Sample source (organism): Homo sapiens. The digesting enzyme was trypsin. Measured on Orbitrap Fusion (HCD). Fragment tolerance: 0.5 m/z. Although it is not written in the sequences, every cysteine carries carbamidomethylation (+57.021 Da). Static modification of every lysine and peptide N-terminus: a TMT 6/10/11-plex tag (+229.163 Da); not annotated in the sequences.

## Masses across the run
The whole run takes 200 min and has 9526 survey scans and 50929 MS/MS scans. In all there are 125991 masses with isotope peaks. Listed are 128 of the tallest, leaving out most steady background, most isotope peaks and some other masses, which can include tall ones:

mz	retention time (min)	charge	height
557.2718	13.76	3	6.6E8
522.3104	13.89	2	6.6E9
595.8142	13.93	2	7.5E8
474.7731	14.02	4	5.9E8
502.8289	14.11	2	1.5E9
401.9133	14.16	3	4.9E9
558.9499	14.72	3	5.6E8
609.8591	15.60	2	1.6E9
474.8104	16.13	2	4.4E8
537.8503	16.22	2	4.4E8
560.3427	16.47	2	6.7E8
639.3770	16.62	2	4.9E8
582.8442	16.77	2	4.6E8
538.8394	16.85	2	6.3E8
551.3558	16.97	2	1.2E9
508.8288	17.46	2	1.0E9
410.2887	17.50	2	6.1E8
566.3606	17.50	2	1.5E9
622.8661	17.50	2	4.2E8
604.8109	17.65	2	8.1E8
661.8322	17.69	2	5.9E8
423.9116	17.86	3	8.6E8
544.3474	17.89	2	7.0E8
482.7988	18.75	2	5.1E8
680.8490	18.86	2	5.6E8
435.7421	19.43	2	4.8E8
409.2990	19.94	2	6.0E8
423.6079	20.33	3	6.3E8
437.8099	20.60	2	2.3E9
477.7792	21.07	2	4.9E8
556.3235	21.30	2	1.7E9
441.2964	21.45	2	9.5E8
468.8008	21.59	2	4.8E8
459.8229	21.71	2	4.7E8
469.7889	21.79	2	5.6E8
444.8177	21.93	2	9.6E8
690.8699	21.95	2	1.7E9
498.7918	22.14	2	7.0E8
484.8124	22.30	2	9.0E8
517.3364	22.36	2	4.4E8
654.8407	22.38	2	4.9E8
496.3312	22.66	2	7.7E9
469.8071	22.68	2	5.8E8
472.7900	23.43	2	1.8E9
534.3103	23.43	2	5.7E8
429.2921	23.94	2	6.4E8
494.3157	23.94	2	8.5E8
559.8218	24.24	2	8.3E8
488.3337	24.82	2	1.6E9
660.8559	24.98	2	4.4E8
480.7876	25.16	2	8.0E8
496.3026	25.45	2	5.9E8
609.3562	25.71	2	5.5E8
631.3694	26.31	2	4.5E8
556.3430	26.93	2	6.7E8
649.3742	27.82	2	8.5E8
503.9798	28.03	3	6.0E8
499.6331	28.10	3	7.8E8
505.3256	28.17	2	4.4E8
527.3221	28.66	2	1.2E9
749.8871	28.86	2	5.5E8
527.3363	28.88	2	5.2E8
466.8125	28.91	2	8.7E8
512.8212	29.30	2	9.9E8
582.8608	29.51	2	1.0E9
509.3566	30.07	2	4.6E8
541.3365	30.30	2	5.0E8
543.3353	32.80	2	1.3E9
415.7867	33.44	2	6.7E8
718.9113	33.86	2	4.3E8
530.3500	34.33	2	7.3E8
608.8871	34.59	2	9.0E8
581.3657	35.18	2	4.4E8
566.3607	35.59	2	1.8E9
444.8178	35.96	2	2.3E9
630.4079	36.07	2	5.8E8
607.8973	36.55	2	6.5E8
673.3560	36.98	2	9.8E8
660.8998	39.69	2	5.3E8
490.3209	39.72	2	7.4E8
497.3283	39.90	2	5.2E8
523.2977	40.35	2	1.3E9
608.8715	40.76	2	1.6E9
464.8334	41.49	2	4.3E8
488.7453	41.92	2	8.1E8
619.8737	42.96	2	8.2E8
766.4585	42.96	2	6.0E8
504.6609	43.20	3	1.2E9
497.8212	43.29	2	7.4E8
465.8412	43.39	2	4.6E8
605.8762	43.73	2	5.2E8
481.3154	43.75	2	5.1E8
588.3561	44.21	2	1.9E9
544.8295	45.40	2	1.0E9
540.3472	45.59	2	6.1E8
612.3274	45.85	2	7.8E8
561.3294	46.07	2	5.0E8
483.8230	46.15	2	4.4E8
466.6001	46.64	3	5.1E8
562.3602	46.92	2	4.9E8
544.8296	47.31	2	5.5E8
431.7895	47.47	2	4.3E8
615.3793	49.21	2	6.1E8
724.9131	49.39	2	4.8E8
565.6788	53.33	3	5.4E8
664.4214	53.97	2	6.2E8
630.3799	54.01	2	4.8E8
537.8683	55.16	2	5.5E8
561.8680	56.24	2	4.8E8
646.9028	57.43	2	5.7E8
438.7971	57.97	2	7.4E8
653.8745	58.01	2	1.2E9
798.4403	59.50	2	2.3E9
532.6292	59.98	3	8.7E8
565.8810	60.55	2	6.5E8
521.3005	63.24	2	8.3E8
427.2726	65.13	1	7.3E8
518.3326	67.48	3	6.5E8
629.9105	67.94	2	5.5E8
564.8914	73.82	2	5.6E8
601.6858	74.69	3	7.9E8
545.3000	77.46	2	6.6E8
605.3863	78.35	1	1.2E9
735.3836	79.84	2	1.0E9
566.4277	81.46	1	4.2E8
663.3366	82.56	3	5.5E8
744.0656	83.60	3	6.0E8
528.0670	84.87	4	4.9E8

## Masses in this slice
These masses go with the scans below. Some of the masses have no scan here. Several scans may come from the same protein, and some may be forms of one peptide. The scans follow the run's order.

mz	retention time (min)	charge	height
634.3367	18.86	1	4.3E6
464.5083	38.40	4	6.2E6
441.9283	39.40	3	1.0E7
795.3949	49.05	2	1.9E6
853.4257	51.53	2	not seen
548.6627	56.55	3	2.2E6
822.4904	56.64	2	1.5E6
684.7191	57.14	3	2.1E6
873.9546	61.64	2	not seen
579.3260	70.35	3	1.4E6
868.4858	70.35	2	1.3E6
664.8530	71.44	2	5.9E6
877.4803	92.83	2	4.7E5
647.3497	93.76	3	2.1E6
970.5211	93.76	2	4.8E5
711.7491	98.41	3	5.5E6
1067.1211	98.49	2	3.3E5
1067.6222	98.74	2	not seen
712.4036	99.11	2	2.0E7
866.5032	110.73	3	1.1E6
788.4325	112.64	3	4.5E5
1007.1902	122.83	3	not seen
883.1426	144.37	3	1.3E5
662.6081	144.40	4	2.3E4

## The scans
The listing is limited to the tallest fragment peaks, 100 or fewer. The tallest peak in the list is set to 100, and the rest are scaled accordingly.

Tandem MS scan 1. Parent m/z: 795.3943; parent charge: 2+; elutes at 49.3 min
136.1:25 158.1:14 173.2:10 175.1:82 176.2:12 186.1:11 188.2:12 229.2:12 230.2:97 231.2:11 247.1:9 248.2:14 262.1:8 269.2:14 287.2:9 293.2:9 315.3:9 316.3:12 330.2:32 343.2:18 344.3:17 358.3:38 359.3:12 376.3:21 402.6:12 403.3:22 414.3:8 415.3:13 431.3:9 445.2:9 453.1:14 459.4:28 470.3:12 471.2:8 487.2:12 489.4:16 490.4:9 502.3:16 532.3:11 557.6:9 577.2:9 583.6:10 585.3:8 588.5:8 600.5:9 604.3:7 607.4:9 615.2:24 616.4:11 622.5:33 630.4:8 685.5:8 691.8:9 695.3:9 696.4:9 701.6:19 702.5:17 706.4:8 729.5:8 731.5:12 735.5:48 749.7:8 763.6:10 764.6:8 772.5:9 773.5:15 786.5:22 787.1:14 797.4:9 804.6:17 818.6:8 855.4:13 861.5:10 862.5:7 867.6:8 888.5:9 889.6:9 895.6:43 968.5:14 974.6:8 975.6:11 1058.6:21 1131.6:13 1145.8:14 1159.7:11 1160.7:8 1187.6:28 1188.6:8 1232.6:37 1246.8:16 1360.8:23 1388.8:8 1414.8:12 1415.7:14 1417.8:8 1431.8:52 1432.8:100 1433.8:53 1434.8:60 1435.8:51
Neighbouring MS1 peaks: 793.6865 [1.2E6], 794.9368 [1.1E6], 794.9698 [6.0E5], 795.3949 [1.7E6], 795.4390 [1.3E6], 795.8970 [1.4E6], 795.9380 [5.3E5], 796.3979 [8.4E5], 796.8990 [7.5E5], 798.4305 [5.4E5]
Ranking:
#1 QTYLCYEVER [almost certain]
From: DNA dC->dU-editing enzyme APOBEC-3B (APOBEC3B, Q9UH17)
Ion assignments: 175.1: y(1), 403.3: y(3), 532.3: y(4), 695.3: y(5), 855.4: y(6), 968.5: y(7), 1131.6: y(8), 1232.6: y(9), 358.3: b(1), 459.4: b(2), 622.5: b(3), 735.5: b(4), 895.6: b(5), 1058.6: b(6), 1187.6: b(7), 1415.7: b(9), 158.1: y(1)-NH3, 287.2: y(2)-NH3, 604.3: b(3)-H2O, 330.2: a(1), 431.3: a(2), 867.6: a(5), 1159.7: a(7), 786.5: precursor-H2O 2+, 136.1: imm(Y), 359.3: b(1) 13C, 1188.6: b(7) 13C

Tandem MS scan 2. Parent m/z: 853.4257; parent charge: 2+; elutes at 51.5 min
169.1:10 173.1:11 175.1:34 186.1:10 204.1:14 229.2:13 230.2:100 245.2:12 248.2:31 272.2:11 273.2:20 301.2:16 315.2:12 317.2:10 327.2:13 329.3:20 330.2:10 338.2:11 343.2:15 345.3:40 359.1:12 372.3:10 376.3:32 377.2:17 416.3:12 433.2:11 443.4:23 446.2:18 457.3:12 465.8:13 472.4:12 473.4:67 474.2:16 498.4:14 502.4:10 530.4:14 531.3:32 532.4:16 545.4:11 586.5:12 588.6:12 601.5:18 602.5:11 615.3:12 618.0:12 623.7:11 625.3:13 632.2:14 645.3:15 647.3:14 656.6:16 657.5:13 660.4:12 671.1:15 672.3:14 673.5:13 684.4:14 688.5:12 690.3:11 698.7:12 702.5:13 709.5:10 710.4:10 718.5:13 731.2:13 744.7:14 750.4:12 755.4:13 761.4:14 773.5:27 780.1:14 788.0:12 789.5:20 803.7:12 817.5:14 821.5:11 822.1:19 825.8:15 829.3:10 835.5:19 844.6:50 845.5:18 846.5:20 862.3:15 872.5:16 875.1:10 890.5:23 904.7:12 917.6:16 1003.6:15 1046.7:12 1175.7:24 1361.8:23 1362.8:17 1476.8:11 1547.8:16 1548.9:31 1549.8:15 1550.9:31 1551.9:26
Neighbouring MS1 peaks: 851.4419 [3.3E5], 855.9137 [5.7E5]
Ranking:
#1 DADEETLQESLAR [almost certain]
From: Fanconi anemia group F protein (FANCF, Q9NPI8)
Ion assignments: 175.1: y(1), 446.2: y(4), 917.6: y(8), 1046.7: y(9), 1175.7: y(10), 588.6: y(10) 2+, 1361.8: y(12), 345.3: b(1), 416.3: b(2), 531.3: b(3), 660.4: b(4), 789.5: b(5), 890.5: b(6), 1003.6: b(7), 229.2: y(2)-NH3, 317.2: a(1), 761.4: a(5), 844.6: precursor-H2O 2+, 1362.8: y(12) 13C

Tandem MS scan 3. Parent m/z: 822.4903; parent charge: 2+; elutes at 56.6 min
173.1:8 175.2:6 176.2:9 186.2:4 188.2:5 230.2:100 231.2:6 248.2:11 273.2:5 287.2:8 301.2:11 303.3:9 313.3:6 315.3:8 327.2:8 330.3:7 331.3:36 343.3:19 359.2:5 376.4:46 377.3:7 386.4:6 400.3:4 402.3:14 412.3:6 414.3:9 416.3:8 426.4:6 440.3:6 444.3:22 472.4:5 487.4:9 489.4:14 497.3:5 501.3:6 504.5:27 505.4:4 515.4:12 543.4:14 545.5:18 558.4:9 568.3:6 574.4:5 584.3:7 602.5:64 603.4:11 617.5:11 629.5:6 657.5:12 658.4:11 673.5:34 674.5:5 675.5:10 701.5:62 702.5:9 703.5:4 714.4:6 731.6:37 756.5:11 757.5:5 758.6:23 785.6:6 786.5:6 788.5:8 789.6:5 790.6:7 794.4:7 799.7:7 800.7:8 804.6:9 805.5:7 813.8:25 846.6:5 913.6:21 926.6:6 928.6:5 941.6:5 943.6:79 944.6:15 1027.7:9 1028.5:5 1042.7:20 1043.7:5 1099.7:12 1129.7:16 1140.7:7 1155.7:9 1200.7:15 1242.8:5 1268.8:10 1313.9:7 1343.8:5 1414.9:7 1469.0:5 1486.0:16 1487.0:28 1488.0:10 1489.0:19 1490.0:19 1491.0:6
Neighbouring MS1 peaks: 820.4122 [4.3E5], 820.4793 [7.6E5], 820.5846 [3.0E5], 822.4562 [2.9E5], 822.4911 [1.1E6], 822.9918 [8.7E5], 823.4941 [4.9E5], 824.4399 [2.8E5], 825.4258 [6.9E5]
Ranking:
#1 TITGVPDNIQK [almost certain]
From: Isoform 2 of NHS-like protein 1 (NHSL1, Q5SYE7-2)
Ion assignments: 376.4: y(1), 504.5: y(2), 617.5: y(3), 731.6: y(4), 846.6: y(5), 943.6: y(6), 472.4: y(6) 2+, 1042.7: y(7), 1099.7: y(8), 1200.7: y(9), 1313.9: y(10), 657.5: y(10) 2+, 331.3: b(1), 444.3: b(2), 545.5: b(3), 602.5: b(4), 701.5: b(5), 913.6: b(7), 1027.7: b(8), 1140.7: b(9), 1268.8: b(10), 487.4: y(2)-NH3, 714.4: y(4)-NH3, 926.6: y(6)-NH3, 426.4: b(2)-H2O, 303.3: a(1), 416.3: a(2), 574.4: a(4), 673.5: a(5), 813.8: precursor-H2O 2+, 377.3: y(1) 13C, 505.4: y(2) 13C, 603.4: b(4) 13C, 702.5: b(5) 13C, 944.6: y(6) 13C, 1028.5: b(8) 13C, 1043.7: y(7) 13C

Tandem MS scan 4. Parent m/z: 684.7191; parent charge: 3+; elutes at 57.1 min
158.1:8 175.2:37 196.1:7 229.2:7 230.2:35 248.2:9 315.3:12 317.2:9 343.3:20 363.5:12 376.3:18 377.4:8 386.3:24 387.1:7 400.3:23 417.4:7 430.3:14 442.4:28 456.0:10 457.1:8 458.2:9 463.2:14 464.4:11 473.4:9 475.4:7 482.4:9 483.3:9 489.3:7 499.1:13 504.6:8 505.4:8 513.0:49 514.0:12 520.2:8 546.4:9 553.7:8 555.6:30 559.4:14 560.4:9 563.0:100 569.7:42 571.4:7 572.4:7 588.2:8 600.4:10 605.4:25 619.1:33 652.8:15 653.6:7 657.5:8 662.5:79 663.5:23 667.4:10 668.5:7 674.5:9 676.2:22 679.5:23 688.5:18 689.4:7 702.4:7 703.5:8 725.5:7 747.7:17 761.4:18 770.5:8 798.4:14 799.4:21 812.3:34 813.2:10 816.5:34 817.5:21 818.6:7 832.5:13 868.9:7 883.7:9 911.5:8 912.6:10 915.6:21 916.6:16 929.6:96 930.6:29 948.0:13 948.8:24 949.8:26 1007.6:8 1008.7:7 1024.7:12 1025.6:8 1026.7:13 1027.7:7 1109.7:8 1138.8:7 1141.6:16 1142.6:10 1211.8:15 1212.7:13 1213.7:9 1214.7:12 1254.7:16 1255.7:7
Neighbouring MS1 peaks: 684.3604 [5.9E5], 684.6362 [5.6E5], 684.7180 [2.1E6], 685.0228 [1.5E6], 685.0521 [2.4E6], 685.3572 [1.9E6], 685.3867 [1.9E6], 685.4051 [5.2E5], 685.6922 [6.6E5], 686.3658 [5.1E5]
Ranking:
#1 LRPEGQNLVQEELAAR [almost certain]
From: tRNA-dihydrouridine(47) synthase [NAD(P)(+)]-like (DUS3L, Q96G46)
Ion assignments: 175.2: y(1), 317.2: y(3), 430.3: y(4), 559.4: y(5), 688.5: y(6), 816.5: y(7), 915.6: y(8), 458.2: y(8) 2+, 343.3: b(1), 725.5: b(4), 363.5: b(4) 2+, 456.0: b(6) 2+, 1024.7: b(7), 513.0: b(7) 2+, 569.7: b(8) 2+, 619.1: b(9) 2+, 747.7: b(11) 2+, 812.3: b(12) 2+, 229.2: y(2)-NH3, 799.4: y(7)-NH3, 563.0: y(10)-H2O 2+, 482.4: b(2)-NH3, 1007.6: b(7)-NH3, 315.3: a(1), 689.4: y(6) 13C, 817.5: y(7) 13C, 1025.6: b(7) 13C

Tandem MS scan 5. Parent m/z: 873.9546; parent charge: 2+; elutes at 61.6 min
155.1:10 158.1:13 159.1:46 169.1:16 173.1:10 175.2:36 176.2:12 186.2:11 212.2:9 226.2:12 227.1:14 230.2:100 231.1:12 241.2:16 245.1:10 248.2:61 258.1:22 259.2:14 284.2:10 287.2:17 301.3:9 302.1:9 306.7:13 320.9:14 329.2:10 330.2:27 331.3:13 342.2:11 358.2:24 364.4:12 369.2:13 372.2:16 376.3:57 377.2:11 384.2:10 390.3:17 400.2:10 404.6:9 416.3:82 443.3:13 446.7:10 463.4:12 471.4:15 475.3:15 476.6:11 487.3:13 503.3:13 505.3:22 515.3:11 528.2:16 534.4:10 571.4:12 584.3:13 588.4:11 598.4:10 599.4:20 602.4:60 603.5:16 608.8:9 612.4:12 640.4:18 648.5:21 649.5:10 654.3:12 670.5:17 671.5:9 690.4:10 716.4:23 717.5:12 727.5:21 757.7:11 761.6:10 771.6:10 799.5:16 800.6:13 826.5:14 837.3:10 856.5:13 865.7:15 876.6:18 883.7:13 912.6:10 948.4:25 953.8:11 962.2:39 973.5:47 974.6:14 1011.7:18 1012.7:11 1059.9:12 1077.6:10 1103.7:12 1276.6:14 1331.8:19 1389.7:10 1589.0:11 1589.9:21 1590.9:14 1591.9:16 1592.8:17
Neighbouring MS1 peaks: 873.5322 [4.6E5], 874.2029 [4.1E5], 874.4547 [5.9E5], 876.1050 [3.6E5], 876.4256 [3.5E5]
Ranking:
#1 GALGAAEGCSLDGLAR [almost certain]
From: Isoform 2 of NHS-like protein 1 (NHSL1, Q5SYE7-2) (or a close relative)
Ion assignments: 175.2: y(1), 416.3: y(4), 948.4: y(9), 1077.6: y(10), 1276.6: y(13), 1389.7: y(14), 287.2: b(1), 358.2: b(2), 471.4: b(3), 599.4: b(5), 670.5: b(6), 799.5: b(7), 856.5: b(8), 1331.8: b(12), 158.1: y(1)-NH3, 342.2: y(3)-NH3, 330.2: a(2), 443.3: a(3), 571.4: a(5), 671.5: b(6) 13C

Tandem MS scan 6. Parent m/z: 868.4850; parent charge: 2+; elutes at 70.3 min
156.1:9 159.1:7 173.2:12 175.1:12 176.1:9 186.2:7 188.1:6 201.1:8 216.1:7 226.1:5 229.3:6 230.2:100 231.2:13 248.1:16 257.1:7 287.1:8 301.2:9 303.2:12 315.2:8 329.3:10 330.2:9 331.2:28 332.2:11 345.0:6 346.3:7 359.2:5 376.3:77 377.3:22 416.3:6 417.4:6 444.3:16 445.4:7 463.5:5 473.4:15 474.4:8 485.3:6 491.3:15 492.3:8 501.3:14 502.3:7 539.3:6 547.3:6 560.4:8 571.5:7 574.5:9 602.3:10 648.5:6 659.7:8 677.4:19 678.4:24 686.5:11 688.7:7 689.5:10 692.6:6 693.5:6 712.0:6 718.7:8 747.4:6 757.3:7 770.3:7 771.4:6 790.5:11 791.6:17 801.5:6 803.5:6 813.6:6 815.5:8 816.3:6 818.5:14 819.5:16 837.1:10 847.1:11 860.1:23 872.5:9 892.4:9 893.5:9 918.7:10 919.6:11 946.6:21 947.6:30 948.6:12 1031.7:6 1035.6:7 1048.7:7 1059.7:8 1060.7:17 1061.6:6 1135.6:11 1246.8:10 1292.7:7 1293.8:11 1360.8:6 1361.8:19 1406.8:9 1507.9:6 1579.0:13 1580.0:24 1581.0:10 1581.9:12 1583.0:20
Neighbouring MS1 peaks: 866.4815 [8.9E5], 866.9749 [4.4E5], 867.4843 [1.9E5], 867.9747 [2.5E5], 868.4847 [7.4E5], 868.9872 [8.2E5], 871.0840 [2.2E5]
Ranking:
#1 TLGTSEQIWDK [almost certain]
From: Dehydrogenase/reductase SDR family member 2, mitochondrial (DHRS2, Q13268)
Ion assignments: 376.3: y(1), 491.3: y(2), 677.4: y(3), 790.5: y(4), 918.7: y(5), 1292.7: y(9), 331.2: b(1), 444.3: b(2), 501.3: b(3), 602.3: b(4), 689.5: b(5), 818.5: b(6), 946.6: b(7), 1059.7: b(8), 1360.8: b(10), 359.2: y(1)-NH3, 801.5: b(6)-NH3, 303.2: a(1), 416.3: a(2), 574.5: a(4), 1031.7: a(8), 473.4: a(3) or y(2)-H2O, 159.1: imm(W), 377.3: y(1) 13C

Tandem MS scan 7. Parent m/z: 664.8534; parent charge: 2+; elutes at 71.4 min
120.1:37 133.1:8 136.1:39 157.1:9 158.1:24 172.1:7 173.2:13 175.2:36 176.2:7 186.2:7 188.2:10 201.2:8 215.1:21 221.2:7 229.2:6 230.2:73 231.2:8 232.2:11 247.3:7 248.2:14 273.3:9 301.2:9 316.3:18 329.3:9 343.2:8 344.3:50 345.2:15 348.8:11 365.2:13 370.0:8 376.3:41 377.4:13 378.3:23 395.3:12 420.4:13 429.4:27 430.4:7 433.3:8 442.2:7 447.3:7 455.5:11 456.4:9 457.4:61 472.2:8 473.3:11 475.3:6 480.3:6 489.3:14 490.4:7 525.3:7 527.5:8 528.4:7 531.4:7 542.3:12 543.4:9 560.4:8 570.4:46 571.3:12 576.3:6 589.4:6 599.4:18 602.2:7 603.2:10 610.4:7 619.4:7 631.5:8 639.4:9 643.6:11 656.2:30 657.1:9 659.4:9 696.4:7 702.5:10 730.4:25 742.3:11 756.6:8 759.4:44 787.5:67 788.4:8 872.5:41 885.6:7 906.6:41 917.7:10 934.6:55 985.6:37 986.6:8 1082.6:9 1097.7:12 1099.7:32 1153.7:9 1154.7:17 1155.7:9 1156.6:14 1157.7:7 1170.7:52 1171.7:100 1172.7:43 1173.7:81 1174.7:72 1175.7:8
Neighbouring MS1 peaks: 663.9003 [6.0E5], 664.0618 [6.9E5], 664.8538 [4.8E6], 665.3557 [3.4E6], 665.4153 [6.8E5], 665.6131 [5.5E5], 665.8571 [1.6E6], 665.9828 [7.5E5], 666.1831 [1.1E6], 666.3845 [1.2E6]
Ranking:
#1 NLLCGFYGR [almost certain]
From: DNA dC->dU-editing enzyme APOBEC-3B (APOBEC3B, Q9UH17) (or a close relative)
Ion assignments: 175.2: y(1), 232.2: y(2), 395.3: y(3), 542.3: y(4), 599.4: y(5), 759.4: y(6), 872.5: y(7), 985.6: y(8), 344.3: b(1), 457.4: b(2), 570.4: b(3), 730.4: b(4), 787.5: b(5), 934.6: b(6), 1097.7: b(7), 1154.7: b(8), 215.1: y(2)-NH3, 525.3: y(4)-NH3, 742.3: y(6)-NH3, 316.3: a(1), 429.4: a(2), 702.5: a(4), 656.2: precursor-H2O 2+, 120.1: imm(F), 136.1: imm(Y), 571.3: b(3) 13C, 788.4: b(5) 13C, 986.6: y(8) 13C, 1155.7: b(8) 13C

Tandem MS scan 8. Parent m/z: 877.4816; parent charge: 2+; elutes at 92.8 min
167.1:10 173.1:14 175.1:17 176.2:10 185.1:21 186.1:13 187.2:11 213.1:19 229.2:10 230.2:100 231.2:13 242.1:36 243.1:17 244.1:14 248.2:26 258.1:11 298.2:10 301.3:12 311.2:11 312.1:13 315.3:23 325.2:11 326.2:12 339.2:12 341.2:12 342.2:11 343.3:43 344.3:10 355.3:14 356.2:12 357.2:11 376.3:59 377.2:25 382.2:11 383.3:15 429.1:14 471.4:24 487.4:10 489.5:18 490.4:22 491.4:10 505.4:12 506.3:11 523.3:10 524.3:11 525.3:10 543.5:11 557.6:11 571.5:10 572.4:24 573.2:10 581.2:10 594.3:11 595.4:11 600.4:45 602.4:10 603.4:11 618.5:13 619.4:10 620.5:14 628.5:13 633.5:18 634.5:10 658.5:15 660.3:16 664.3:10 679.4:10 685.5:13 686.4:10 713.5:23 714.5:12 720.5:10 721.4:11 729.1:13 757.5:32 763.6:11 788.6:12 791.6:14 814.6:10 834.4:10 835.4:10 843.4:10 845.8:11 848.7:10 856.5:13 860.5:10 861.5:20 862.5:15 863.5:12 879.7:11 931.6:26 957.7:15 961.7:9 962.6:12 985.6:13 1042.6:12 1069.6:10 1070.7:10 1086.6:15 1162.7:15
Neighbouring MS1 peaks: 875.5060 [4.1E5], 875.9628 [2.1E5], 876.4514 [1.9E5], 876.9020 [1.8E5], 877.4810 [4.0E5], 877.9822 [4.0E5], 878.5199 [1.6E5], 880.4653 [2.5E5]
Ranking: unknown

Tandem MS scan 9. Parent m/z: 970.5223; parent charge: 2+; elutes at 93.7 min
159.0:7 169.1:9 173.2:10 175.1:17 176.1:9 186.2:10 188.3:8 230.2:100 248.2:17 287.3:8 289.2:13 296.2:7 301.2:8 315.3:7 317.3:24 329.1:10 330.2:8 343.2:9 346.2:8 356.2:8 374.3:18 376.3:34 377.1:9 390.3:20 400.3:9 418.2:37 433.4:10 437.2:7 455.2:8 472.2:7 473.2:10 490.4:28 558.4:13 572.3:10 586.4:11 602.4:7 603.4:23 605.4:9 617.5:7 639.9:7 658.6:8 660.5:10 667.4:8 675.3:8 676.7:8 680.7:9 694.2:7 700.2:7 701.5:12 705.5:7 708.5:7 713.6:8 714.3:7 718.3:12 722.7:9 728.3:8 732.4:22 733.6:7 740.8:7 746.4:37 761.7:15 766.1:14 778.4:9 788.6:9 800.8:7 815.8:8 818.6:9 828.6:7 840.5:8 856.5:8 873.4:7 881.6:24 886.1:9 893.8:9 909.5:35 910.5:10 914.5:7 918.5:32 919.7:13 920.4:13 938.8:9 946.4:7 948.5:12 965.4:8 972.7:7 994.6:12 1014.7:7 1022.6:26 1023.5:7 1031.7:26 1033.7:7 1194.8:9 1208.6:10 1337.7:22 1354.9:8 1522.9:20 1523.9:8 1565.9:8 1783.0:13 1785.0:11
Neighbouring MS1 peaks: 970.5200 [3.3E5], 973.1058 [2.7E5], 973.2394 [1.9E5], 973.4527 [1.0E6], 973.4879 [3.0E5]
Ranking:
#1 STPACYLWELNK [almost certain]
From: Lysosomal alpha-mannosidase (MAN2B1, O00754)
Ion assignments: 376.3: y(1), 490.4: y(2), 603.4: y(3), 732.4: y(4), 918.5: y(5), 1031.7: y(6), 1194.8: y(7), 1354.9: y(8), 713.6: y(9) 2+, 1522.9: y(10), 317.3: b(1), 418.2: b(2), 586.4: b(4), 746.4: b(5), 909.5: b(6), 1022.6: b(7), 1208.6: b(8), 1337.7: b(9), 473.2: y(2)-NH3, 1014.7: y(6)-NH3, 400.3: b(2)-H2O, 289.2: a(1), 390.3: a(2), 558.4: a(4), 718.3: a(5), 159.0: imm(W), 377.1: y(1) 13C, 733.6: y(4) 13C, 910.5: b(6) 13C, 919.7: y(5) 13C, 1023.5: b(7) 13C, 1523.9: y(10) 13C

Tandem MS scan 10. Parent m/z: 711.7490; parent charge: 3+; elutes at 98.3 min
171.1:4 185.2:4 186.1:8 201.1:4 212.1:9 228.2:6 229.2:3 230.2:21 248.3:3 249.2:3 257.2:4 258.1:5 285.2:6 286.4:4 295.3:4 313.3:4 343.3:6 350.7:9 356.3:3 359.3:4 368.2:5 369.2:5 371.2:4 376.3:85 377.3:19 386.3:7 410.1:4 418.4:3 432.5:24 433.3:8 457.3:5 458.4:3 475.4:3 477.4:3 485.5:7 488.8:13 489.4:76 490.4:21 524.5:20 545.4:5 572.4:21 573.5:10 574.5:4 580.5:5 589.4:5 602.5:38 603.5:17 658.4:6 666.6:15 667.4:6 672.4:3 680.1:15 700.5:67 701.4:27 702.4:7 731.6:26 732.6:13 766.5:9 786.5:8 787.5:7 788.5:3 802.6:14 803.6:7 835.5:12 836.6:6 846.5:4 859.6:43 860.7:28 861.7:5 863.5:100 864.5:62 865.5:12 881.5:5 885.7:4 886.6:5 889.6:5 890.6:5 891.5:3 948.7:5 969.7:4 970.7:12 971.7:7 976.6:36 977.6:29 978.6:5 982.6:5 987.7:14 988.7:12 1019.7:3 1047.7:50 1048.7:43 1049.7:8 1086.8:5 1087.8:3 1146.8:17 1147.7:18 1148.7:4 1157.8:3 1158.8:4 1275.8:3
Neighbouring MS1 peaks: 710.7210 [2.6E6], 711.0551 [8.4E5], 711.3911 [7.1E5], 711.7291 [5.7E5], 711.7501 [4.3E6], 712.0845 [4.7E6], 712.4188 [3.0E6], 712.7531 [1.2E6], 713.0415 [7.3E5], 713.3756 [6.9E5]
Ranking:
#1 INDQYIAVQGAELIK [almost certain]
From: Transmembrane protein 168 (TMEM168, Q9H0V1)
Ion assignments: 376.3: y(1), 489.4: y(2), 602.5: y(3), 731.6: y(4), 802.6: y(5), 859.6: y(6), 987.7: y(7), 1086.8: y(8), 1157.8: y(9), 343.3: b(1), 457.3: b(2), 572.4: b(3), 700.5: b(4), 350.7: b(4) 2+, 863.5: b(5), 432.5: b(5) 2+, 976.6: b(6), 1047.7: b(7), 524.5: b(7) 2+, 1146.8: b(8), 666.6: b(10) 2+, 766.5: b(12) 2+, 359.3: y(1)-NH3, 970.7: y(7)-NH3, 835.5: a(5), 377.3: y(1) 13C, 490.4: y(2) 13C, 573.5: b(3) 13C, 603.5: y(3) 13C, 701.4: b(4) 13C, 732.6: y(4) 13C, 803.6: y(5) 13C, 860.7: y(6) 13C, 864.5: b(5) 13C, 971.7: y(7)-NH3 13C, 1087.8: y(8) 13C

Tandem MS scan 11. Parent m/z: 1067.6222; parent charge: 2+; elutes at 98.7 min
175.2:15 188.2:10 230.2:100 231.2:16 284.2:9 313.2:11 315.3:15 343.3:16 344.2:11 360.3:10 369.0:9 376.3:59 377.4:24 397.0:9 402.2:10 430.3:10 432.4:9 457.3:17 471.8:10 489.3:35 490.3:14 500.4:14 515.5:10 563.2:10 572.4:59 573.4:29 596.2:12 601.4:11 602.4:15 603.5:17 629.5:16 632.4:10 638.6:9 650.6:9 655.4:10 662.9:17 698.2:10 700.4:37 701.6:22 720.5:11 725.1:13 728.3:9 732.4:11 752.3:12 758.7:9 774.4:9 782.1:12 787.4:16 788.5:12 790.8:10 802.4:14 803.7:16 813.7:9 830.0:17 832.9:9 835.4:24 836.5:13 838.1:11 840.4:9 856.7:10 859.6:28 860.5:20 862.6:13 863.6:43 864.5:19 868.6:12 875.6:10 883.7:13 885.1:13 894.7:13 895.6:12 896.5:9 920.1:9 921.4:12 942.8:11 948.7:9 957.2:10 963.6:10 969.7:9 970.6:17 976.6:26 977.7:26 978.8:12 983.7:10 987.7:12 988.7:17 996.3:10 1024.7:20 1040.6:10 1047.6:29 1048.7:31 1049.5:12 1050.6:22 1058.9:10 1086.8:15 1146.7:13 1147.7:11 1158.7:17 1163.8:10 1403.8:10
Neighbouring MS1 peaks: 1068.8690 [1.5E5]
Ranking:
#1 INDQYIAVQGAELIK via the M+1 peak [almost certain]
From: Transmembrane protein 168 (TMEM168, Q9H0V1)
Ion assignments: 376.3: y(1), 489.3: y(2), 602.4: y(3), 859.6: y(6), 987.7: y(7), 1086.8: y(8), 343.3: b(1), 457.3: b(2), 572.4: b(3), 700.4: b(4), 863.6: b(5), 976.6: b(6), 1047.6: b(7), 1146.7: b(8), 970.6: y(7)-NH3, 315.3: a(1), 948.7: a(6), 490.3: y(2) 13C, 573.4: b(3) 13C, 701.6: b(4) 13C, 864.5: b(5) 13C, 1147.7: b(8) 13C

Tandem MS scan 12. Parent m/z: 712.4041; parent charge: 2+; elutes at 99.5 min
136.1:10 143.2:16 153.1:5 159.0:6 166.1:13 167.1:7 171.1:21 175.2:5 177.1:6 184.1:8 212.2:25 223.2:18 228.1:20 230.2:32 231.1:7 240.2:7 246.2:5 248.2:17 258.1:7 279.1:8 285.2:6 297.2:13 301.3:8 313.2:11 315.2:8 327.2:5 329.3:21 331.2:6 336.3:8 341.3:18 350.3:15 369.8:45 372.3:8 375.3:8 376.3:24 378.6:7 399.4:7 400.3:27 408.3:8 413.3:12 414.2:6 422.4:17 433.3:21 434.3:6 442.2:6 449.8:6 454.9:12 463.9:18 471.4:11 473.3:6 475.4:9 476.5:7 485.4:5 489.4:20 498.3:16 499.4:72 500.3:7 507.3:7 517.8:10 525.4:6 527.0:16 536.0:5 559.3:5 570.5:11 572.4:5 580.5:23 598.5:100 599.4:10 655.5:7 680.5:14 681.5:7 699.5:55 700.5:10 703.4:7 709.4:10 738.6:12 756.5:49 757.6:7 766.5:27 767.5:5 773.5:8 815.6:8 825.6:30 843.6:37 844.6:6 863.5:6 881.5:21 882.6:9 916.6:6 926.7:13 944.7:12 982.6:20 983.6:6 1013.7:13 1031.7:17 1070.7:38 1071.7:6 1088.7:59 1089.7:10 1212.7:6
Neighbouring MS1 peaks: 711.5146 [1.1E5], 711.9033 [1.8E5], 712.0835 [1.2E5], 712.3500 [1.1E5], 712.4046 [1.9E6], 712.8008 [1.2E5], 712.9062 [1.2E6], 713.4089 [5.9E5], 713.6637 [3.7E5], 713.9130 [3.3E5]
Ranking:
#1 VAVVTGSTSGIGF [almost certain]
From: Dehydrogenase/reductase SDR family member 2, mitochondrial (DHRS2, Q13268)
Ion assignments: 166.1: y(1), 223.2: y(2), 336.3: y(3), 329.3: b(1), 400.3: b(2), 499.4: b(3), 598.5: b(4), 699.5: b(5), 756.5: b(6), 843.6: b(7), 944.7: b(8), 1031.7: b(9), 1088.7: b(10), 375.3: y(4)-H2O, 580.5: b(4)-H2O, 738.6: b(6)-H2O, 825.6: b(7)-H2O, 926.7: b(8)-H2O, 1013.7: b(9)-H2O, 1070.7: b(10)-H2O, 301.3: a(1), 372.3: a(2), 471.4: a(3), 570.5: a(4), 815.6: a(7), 916.6: a(8), 703.4: precursor-H2O 2+, 500.3: b(3) 13C, 599.4: b(4) 13C, 700.5: b(5) 13C, 757.6: b(6) 13C, 844.6: b(7) 13C, 1071.7: b(10)-H2O 13C, 1089.7: b(10) 13C

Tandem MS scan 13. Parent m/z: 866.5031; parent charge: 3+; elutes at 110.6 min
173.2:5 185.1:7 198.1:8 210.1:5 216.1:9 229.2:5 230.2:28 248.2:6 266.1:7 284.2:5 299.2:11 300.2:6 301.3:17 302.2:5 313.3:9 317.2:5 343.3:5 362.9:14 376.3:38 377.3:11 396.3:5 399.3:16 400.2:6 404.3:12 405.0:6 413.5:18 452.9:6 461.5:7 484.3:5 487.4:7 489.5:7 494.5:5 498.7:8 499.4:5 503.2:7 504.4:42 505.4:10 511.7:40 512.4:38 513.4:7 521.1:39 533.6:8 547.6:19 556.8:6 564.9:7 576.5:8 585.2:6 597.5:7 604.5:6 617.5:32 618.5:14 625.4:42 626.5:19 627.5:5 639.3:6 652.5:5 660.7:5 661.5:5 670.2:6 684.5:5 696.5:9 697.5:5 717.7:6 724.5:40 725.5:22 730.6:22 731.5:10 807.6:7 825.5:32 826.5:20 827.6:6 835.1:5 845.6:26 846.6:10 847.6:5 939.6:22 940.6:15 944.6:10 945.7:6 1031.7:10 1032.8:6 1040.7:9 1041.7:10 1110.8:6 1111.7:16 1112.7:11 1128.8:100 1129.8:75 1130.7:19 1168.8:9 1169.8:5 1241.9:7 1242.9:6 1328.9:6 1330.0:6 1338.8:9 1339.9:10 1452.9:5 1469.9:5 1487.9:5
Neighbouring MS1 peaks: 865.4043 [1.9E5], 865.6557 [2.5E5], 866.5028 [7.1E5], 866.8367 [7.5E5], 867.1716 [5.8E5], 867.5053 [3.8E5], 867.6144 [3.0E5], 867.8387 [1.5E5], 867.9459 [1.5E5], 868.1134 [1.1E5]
Ranking:
#1 APLNVTNTAGTSLPSVDLLQK [almost certain]
From: mRNA-decapping enzyme 1A (DCP1A, Q9NPI6)
Ion assignments: 376.3: y(1), 504.4: y(2), 617.5: y(3), 730.6: y(4), 845.6: y(5), 944.6: y(6), 1031.7: y(7), 1128.8: y(8), 564.9: y(8) 2+, 1241.9: y(9), 1328.9: y(10), 301.3: b(1), 625.4: b(4), 313.3: b(4) 2+, 724.5: b(5), 362.9: b(5) 2+, 825.5: b(6), 413.5: b(6) 2+, 939.6: b(7), 1040.7: b(8), 521.1: b(8) 2+, 1168.8: b(10), 1469.9: b(13), 487.4: y(2)-NH3, 1110.8: y(8)-H2O, 807.6: b(6)-H2O, 1338.8: b(12)-H2O, 597.5: a(4), 377.3: y(1) 13C, 505.4: y(2) 13C, 618.5: y(3) 13C, 626.5: b(4) 13C, 725.5: b(5) 13C, 731.5: y(4) 13C, 826.5: b(6) 13C, 846.6: y(5) 13C, 940.6: b(7) 13C, 945.7: y(6) 13C, 1032.8: y(7) 13C, 1129.8: y(8) 13C, 1169.8: b(10) 13C, 1242.9: y(9) 13C, 1330.0: y(10) 13C

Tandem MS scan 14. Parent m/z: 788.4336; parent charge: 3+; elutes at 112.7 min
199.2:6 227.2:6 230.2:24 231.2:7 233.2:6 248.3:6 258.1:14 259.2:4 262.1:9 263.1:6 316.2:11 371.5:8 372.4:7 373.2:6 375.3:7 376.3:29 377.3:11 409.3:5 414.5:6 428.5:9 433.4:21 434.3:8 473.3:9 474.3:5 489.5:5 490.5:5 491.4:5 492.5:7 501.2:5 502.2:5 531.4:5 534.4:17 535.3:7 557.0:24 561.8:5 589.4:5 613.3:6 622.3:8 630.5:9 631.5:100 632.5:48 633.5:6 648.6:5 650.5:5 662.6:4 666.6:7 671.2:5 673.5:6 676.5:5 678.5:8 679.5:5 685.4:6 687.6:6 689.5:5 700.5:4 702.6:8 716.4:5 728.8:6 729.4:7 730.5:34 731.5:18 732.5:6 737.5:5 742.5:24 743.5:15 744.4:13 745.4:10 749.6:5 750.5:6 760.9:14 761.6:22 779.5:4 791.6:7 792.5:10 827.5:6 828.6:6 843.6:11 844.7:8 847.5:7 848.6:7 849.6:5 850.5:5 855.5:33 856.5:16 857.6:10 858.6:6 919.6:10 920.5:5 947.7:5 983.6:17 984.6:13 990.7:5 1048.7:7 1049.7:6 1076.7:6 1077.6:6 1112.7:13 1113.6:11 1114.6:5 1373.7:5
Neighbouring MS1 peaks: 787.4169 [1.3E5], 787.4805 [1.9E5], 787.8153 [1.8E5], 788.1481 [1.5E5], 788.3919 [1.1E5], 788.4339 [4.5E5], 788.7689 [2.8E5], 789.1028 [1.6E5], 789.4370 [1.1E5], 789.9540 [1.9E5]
Ranking:
#1 M[Oxidation]GPPGGLQEFNFIVPTGK [almost certain]
From: Far upstream element-binding protein 1 (FUBP1, Q96AE4)
Ion assignments: 376.3: y(1), 433.4: y(2), 534.4: y(3), 631.5: y(4), 316.2: y(4) 2+, 730.5: y(5), 843.6: y(6), 990.7: y(7), 531.4: b(3), 685.4: b(5), 742.5: b(6), 855.5: b(7), 428.5: b(7) 2+, 983.6: b(8), 1112.7: b(9), 557.0: b(9) 2+, 630.5: b(10) 2+, 1373.7: b(11), 760.9: b(12) 2+, 535.3: y(3) 13C, 632.5: y(4) 13C, 731.5: y(5) 13C, 743.5: b(6) 13C, 856.5: b(7) 13C, 984.6: b(8) 13C, 1113.6: b(9) 13C

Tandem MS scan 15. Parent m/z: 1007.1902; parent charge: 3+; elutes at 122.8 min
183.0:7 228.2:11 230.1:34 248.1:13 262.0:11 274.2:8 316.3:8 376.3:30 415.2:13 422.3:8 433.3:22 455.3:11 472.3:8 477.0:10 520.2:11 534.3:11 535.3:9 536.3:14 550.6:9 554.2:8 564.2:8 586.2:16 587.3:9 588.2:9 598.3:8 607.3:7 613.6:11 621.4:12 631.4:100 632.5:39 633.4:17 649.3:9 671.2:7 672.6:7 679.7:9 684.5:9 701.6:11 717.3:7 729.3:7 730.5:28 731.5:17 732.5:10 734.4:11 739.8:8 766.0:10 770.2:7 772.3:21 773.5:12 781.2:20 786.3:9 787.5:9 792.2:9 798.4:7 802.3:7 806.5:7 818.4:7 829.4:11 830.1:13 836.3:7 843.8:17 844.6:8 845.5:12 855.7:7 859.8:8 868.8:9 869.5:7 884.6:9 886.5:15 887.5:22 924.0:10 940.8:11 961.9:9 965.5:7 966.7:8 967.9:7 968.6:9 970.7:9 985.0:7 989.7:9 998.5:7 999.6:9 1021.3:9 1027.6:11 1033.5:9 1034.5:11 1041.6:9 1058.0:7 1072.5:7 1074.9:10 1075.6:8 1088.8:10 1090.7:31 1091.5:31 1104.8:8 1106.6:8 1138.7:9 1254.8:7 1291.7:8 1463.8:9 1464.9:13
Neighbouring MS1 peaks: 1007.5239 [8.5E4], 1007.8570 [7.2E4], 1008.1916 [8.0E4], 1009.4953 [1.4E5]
Relative to scan 14, this peptide measures about 656.27 Da heavier. Shared peaks include that scan's y(1), y(2), y(3), y(4), y(4) 2+ and y(5).
Ranking:
#1 GQGNWNM[Oxidation]GPPGGLQEFNFIVPTGK [almost certain]
From: Far upstream element-binding protein 1 (FUBP1, Q96AE4)
Ion assignments: 376.3: y(1), 433.3: y(2), 534.3: y(3), 631.4: y(4), 316.3: y(4) 2+, 730.5: y(5), 422.3: y(6) 2+, 1104.8: y(8), 868.8: y(14) 2+, 965.5: y(16) 2+, 415.2: b(2), 472.3: b(3), 586.2: b(4), 772.3: b(5), 886.5: b(6), 1033.5: b(7), 1090.7: b(8), 985.0: y(17)-H2O 2+, 869.5: b(6)-NH3, 1072.5: b(8)-H2O, 632.5: y(4) 13C, 731.5: y(5) 13C, 773.5: b(5) 13C

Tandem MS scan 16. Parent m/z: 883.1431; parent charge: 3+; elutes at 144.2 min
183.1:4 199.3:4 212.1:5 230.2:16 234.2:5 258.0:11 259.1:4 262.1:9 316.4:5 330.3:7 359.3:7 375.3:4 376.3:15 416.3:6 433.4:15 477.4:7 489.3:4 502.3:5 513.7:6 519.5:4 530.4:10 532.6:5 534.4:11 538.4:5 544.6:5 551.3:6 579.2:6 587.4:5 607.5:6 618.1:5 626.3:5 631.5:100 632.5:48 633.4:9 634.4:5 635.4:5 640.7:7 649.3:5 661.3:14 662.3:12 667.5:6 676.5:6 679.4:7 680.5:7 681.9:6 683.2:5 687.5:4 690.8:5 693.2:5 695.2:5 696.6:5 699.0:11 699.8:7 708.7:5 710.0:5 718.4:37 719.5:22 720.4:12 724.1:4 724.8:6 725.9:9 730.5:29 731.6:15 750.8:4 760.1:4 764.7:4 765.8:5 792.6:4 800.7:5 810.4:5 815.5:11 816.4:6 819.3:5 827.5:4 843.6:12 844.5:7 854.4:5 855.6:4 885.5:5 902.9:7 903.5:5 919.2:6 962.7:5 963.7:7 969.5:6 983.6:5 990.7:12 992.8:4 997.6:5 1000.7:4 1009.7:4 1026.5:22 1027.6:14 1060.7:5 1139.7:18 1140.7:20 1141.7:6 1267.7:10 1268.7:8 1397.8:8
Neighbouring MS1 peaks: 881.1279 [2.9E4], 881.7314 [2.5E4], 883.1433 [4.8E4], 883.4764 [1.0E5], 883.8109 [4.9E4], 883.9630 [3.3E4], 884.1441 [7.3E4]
Against scan 14, the neutral mass is about 284.13 Da heavier. Shared peaks include scan 14's y(1), y(2), y(3), y(4), y(5), y(6) and y(7). Shifted by that mass: scan 14's b(3) to 815.5 (b(5) here), b(5) to 969.5 (b(7) here), b(6) to 1026.5 (b(8) here), b(7) to 1139.7 (b(9) here), b(8) to 1267.7 (b(10) here).
Ranking:
#1 WNMGPPGGLQEFNFIVPTGK [almost certain]
From: Far upstream element-binding protein 1 (FUBP1, Q96AE4)
Ion assignments: 376.3: y(1), 433.4: y(2), 534.4: y(3), 631.5: y(4), 730.5: y(5), 843.6: y(6), 990.7: y(7), 530.4: b(2), 661.3: b(3), 718.4: b(4), 815.5: b(5), 969.5: b(7), 1026.5: b(8), 1139.7: b(9), 1267.7: b(10), 699.0: b(11) 2+, 359.3: y(1)-NH3, 502.3: a(2), 632.5: y(4) 13C, 719.5: b(4) 13C, 731.6: y(5) 13C, 816.4: b(5) 13C, 844.5: y(6) 13C, 1027.6: b(8) 13C, 1268.7: b(10) 13C

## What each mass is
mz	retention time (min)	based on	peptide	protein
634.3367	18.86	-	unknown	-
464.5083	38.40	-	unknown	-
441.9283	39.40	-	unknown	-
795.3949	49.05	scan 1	QTYLCYEVER	APOBEC3B
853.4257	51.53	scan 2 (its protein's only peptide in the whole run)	DADEETLQESLAR	FANCF (rests on one peptide)
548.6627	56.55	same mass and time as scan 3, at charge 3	TITGVPDNIQK	NHSL1
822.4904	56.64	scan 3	TITGVPDNIQK	NHSL1
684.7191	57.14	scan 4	LRPEGQNLVQEELAAR	DUS3L
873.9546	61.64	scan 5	GALGAAEGCSLDGLAR	NHSL1 (or a close relative)
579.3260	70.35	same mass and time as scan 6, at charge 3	TLGTSEQIWDK	DHRS2
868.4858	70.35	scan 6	TLGTSEQIWDK	DHRS2
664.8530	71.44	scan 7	NLLCGFYGR	APOBEC3B (or a close relative)
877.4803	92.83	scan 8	unknown	-
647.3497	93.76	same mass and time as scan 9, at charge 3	STPACYLWELNK	MAN2B1
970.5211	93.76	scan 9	STPACYLWELNK	MAN2B1
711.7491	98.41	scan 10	INDQYIAVQGAELIK	TMEM168
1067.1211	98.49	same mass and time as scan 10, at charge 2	INDQYIAVQGAELIK	TMEM168
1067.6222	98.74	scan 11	INDQYIAVQGAELIK via the M+1 peak	TMEM168
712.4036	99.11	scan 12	VAVVTGSTSGIGF	DHRS2
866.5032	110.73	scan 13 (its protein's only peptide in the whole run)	APLNVTNTAGTSLPSVDLLQK	DCP1A (rests on one peptide)
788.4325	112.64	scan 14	M[Oxidation]GPPGGLQEFNFIVPTGK	FUBP1
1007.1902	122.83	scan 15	GQGNWNM[Oxidation]GPPGGLQEFNFIVPTGK	FUBP1
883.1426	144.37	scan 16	WNMGPPGGLQEFNFIVPTGK	FUBP1
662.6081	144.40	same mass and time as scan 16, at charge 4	WNMGPPGGLQEFNFIVPTGK	FUBP1

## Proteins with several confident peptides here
- Scans 1 and 7: 2 peptides of DNA dC->dU-editing enzyme APOBEC-3B (APOBEC3B, Q9UH17). These scans cover residues 213-222 and 244-252 of its 382 residues. 1 of the peptides could also come from a close relative.
- Scans 3 and 5: 2 peptides of Isoform 2 of NHS-like protein 1 (NHSL1, Q5SYE7-2). These scans cover residues 209-219 and 1542-1557 of its 1606 residues. 1 of the peptides could also come from a close relative.
- Scans 6 and 12: 2 peptides of Dehydrogenase/reductase SDR family member 2, mitochondrial (DHRS2, Q13268). These scans cover residues 38-50 and 130-140 of its 280 residues.
- Scans 14, 15 and 16: 3 peptides of Far upstream element-binding protein 1 (FUBP1, Q96AE4). These scans cover residues 364-387 of its 644 residues.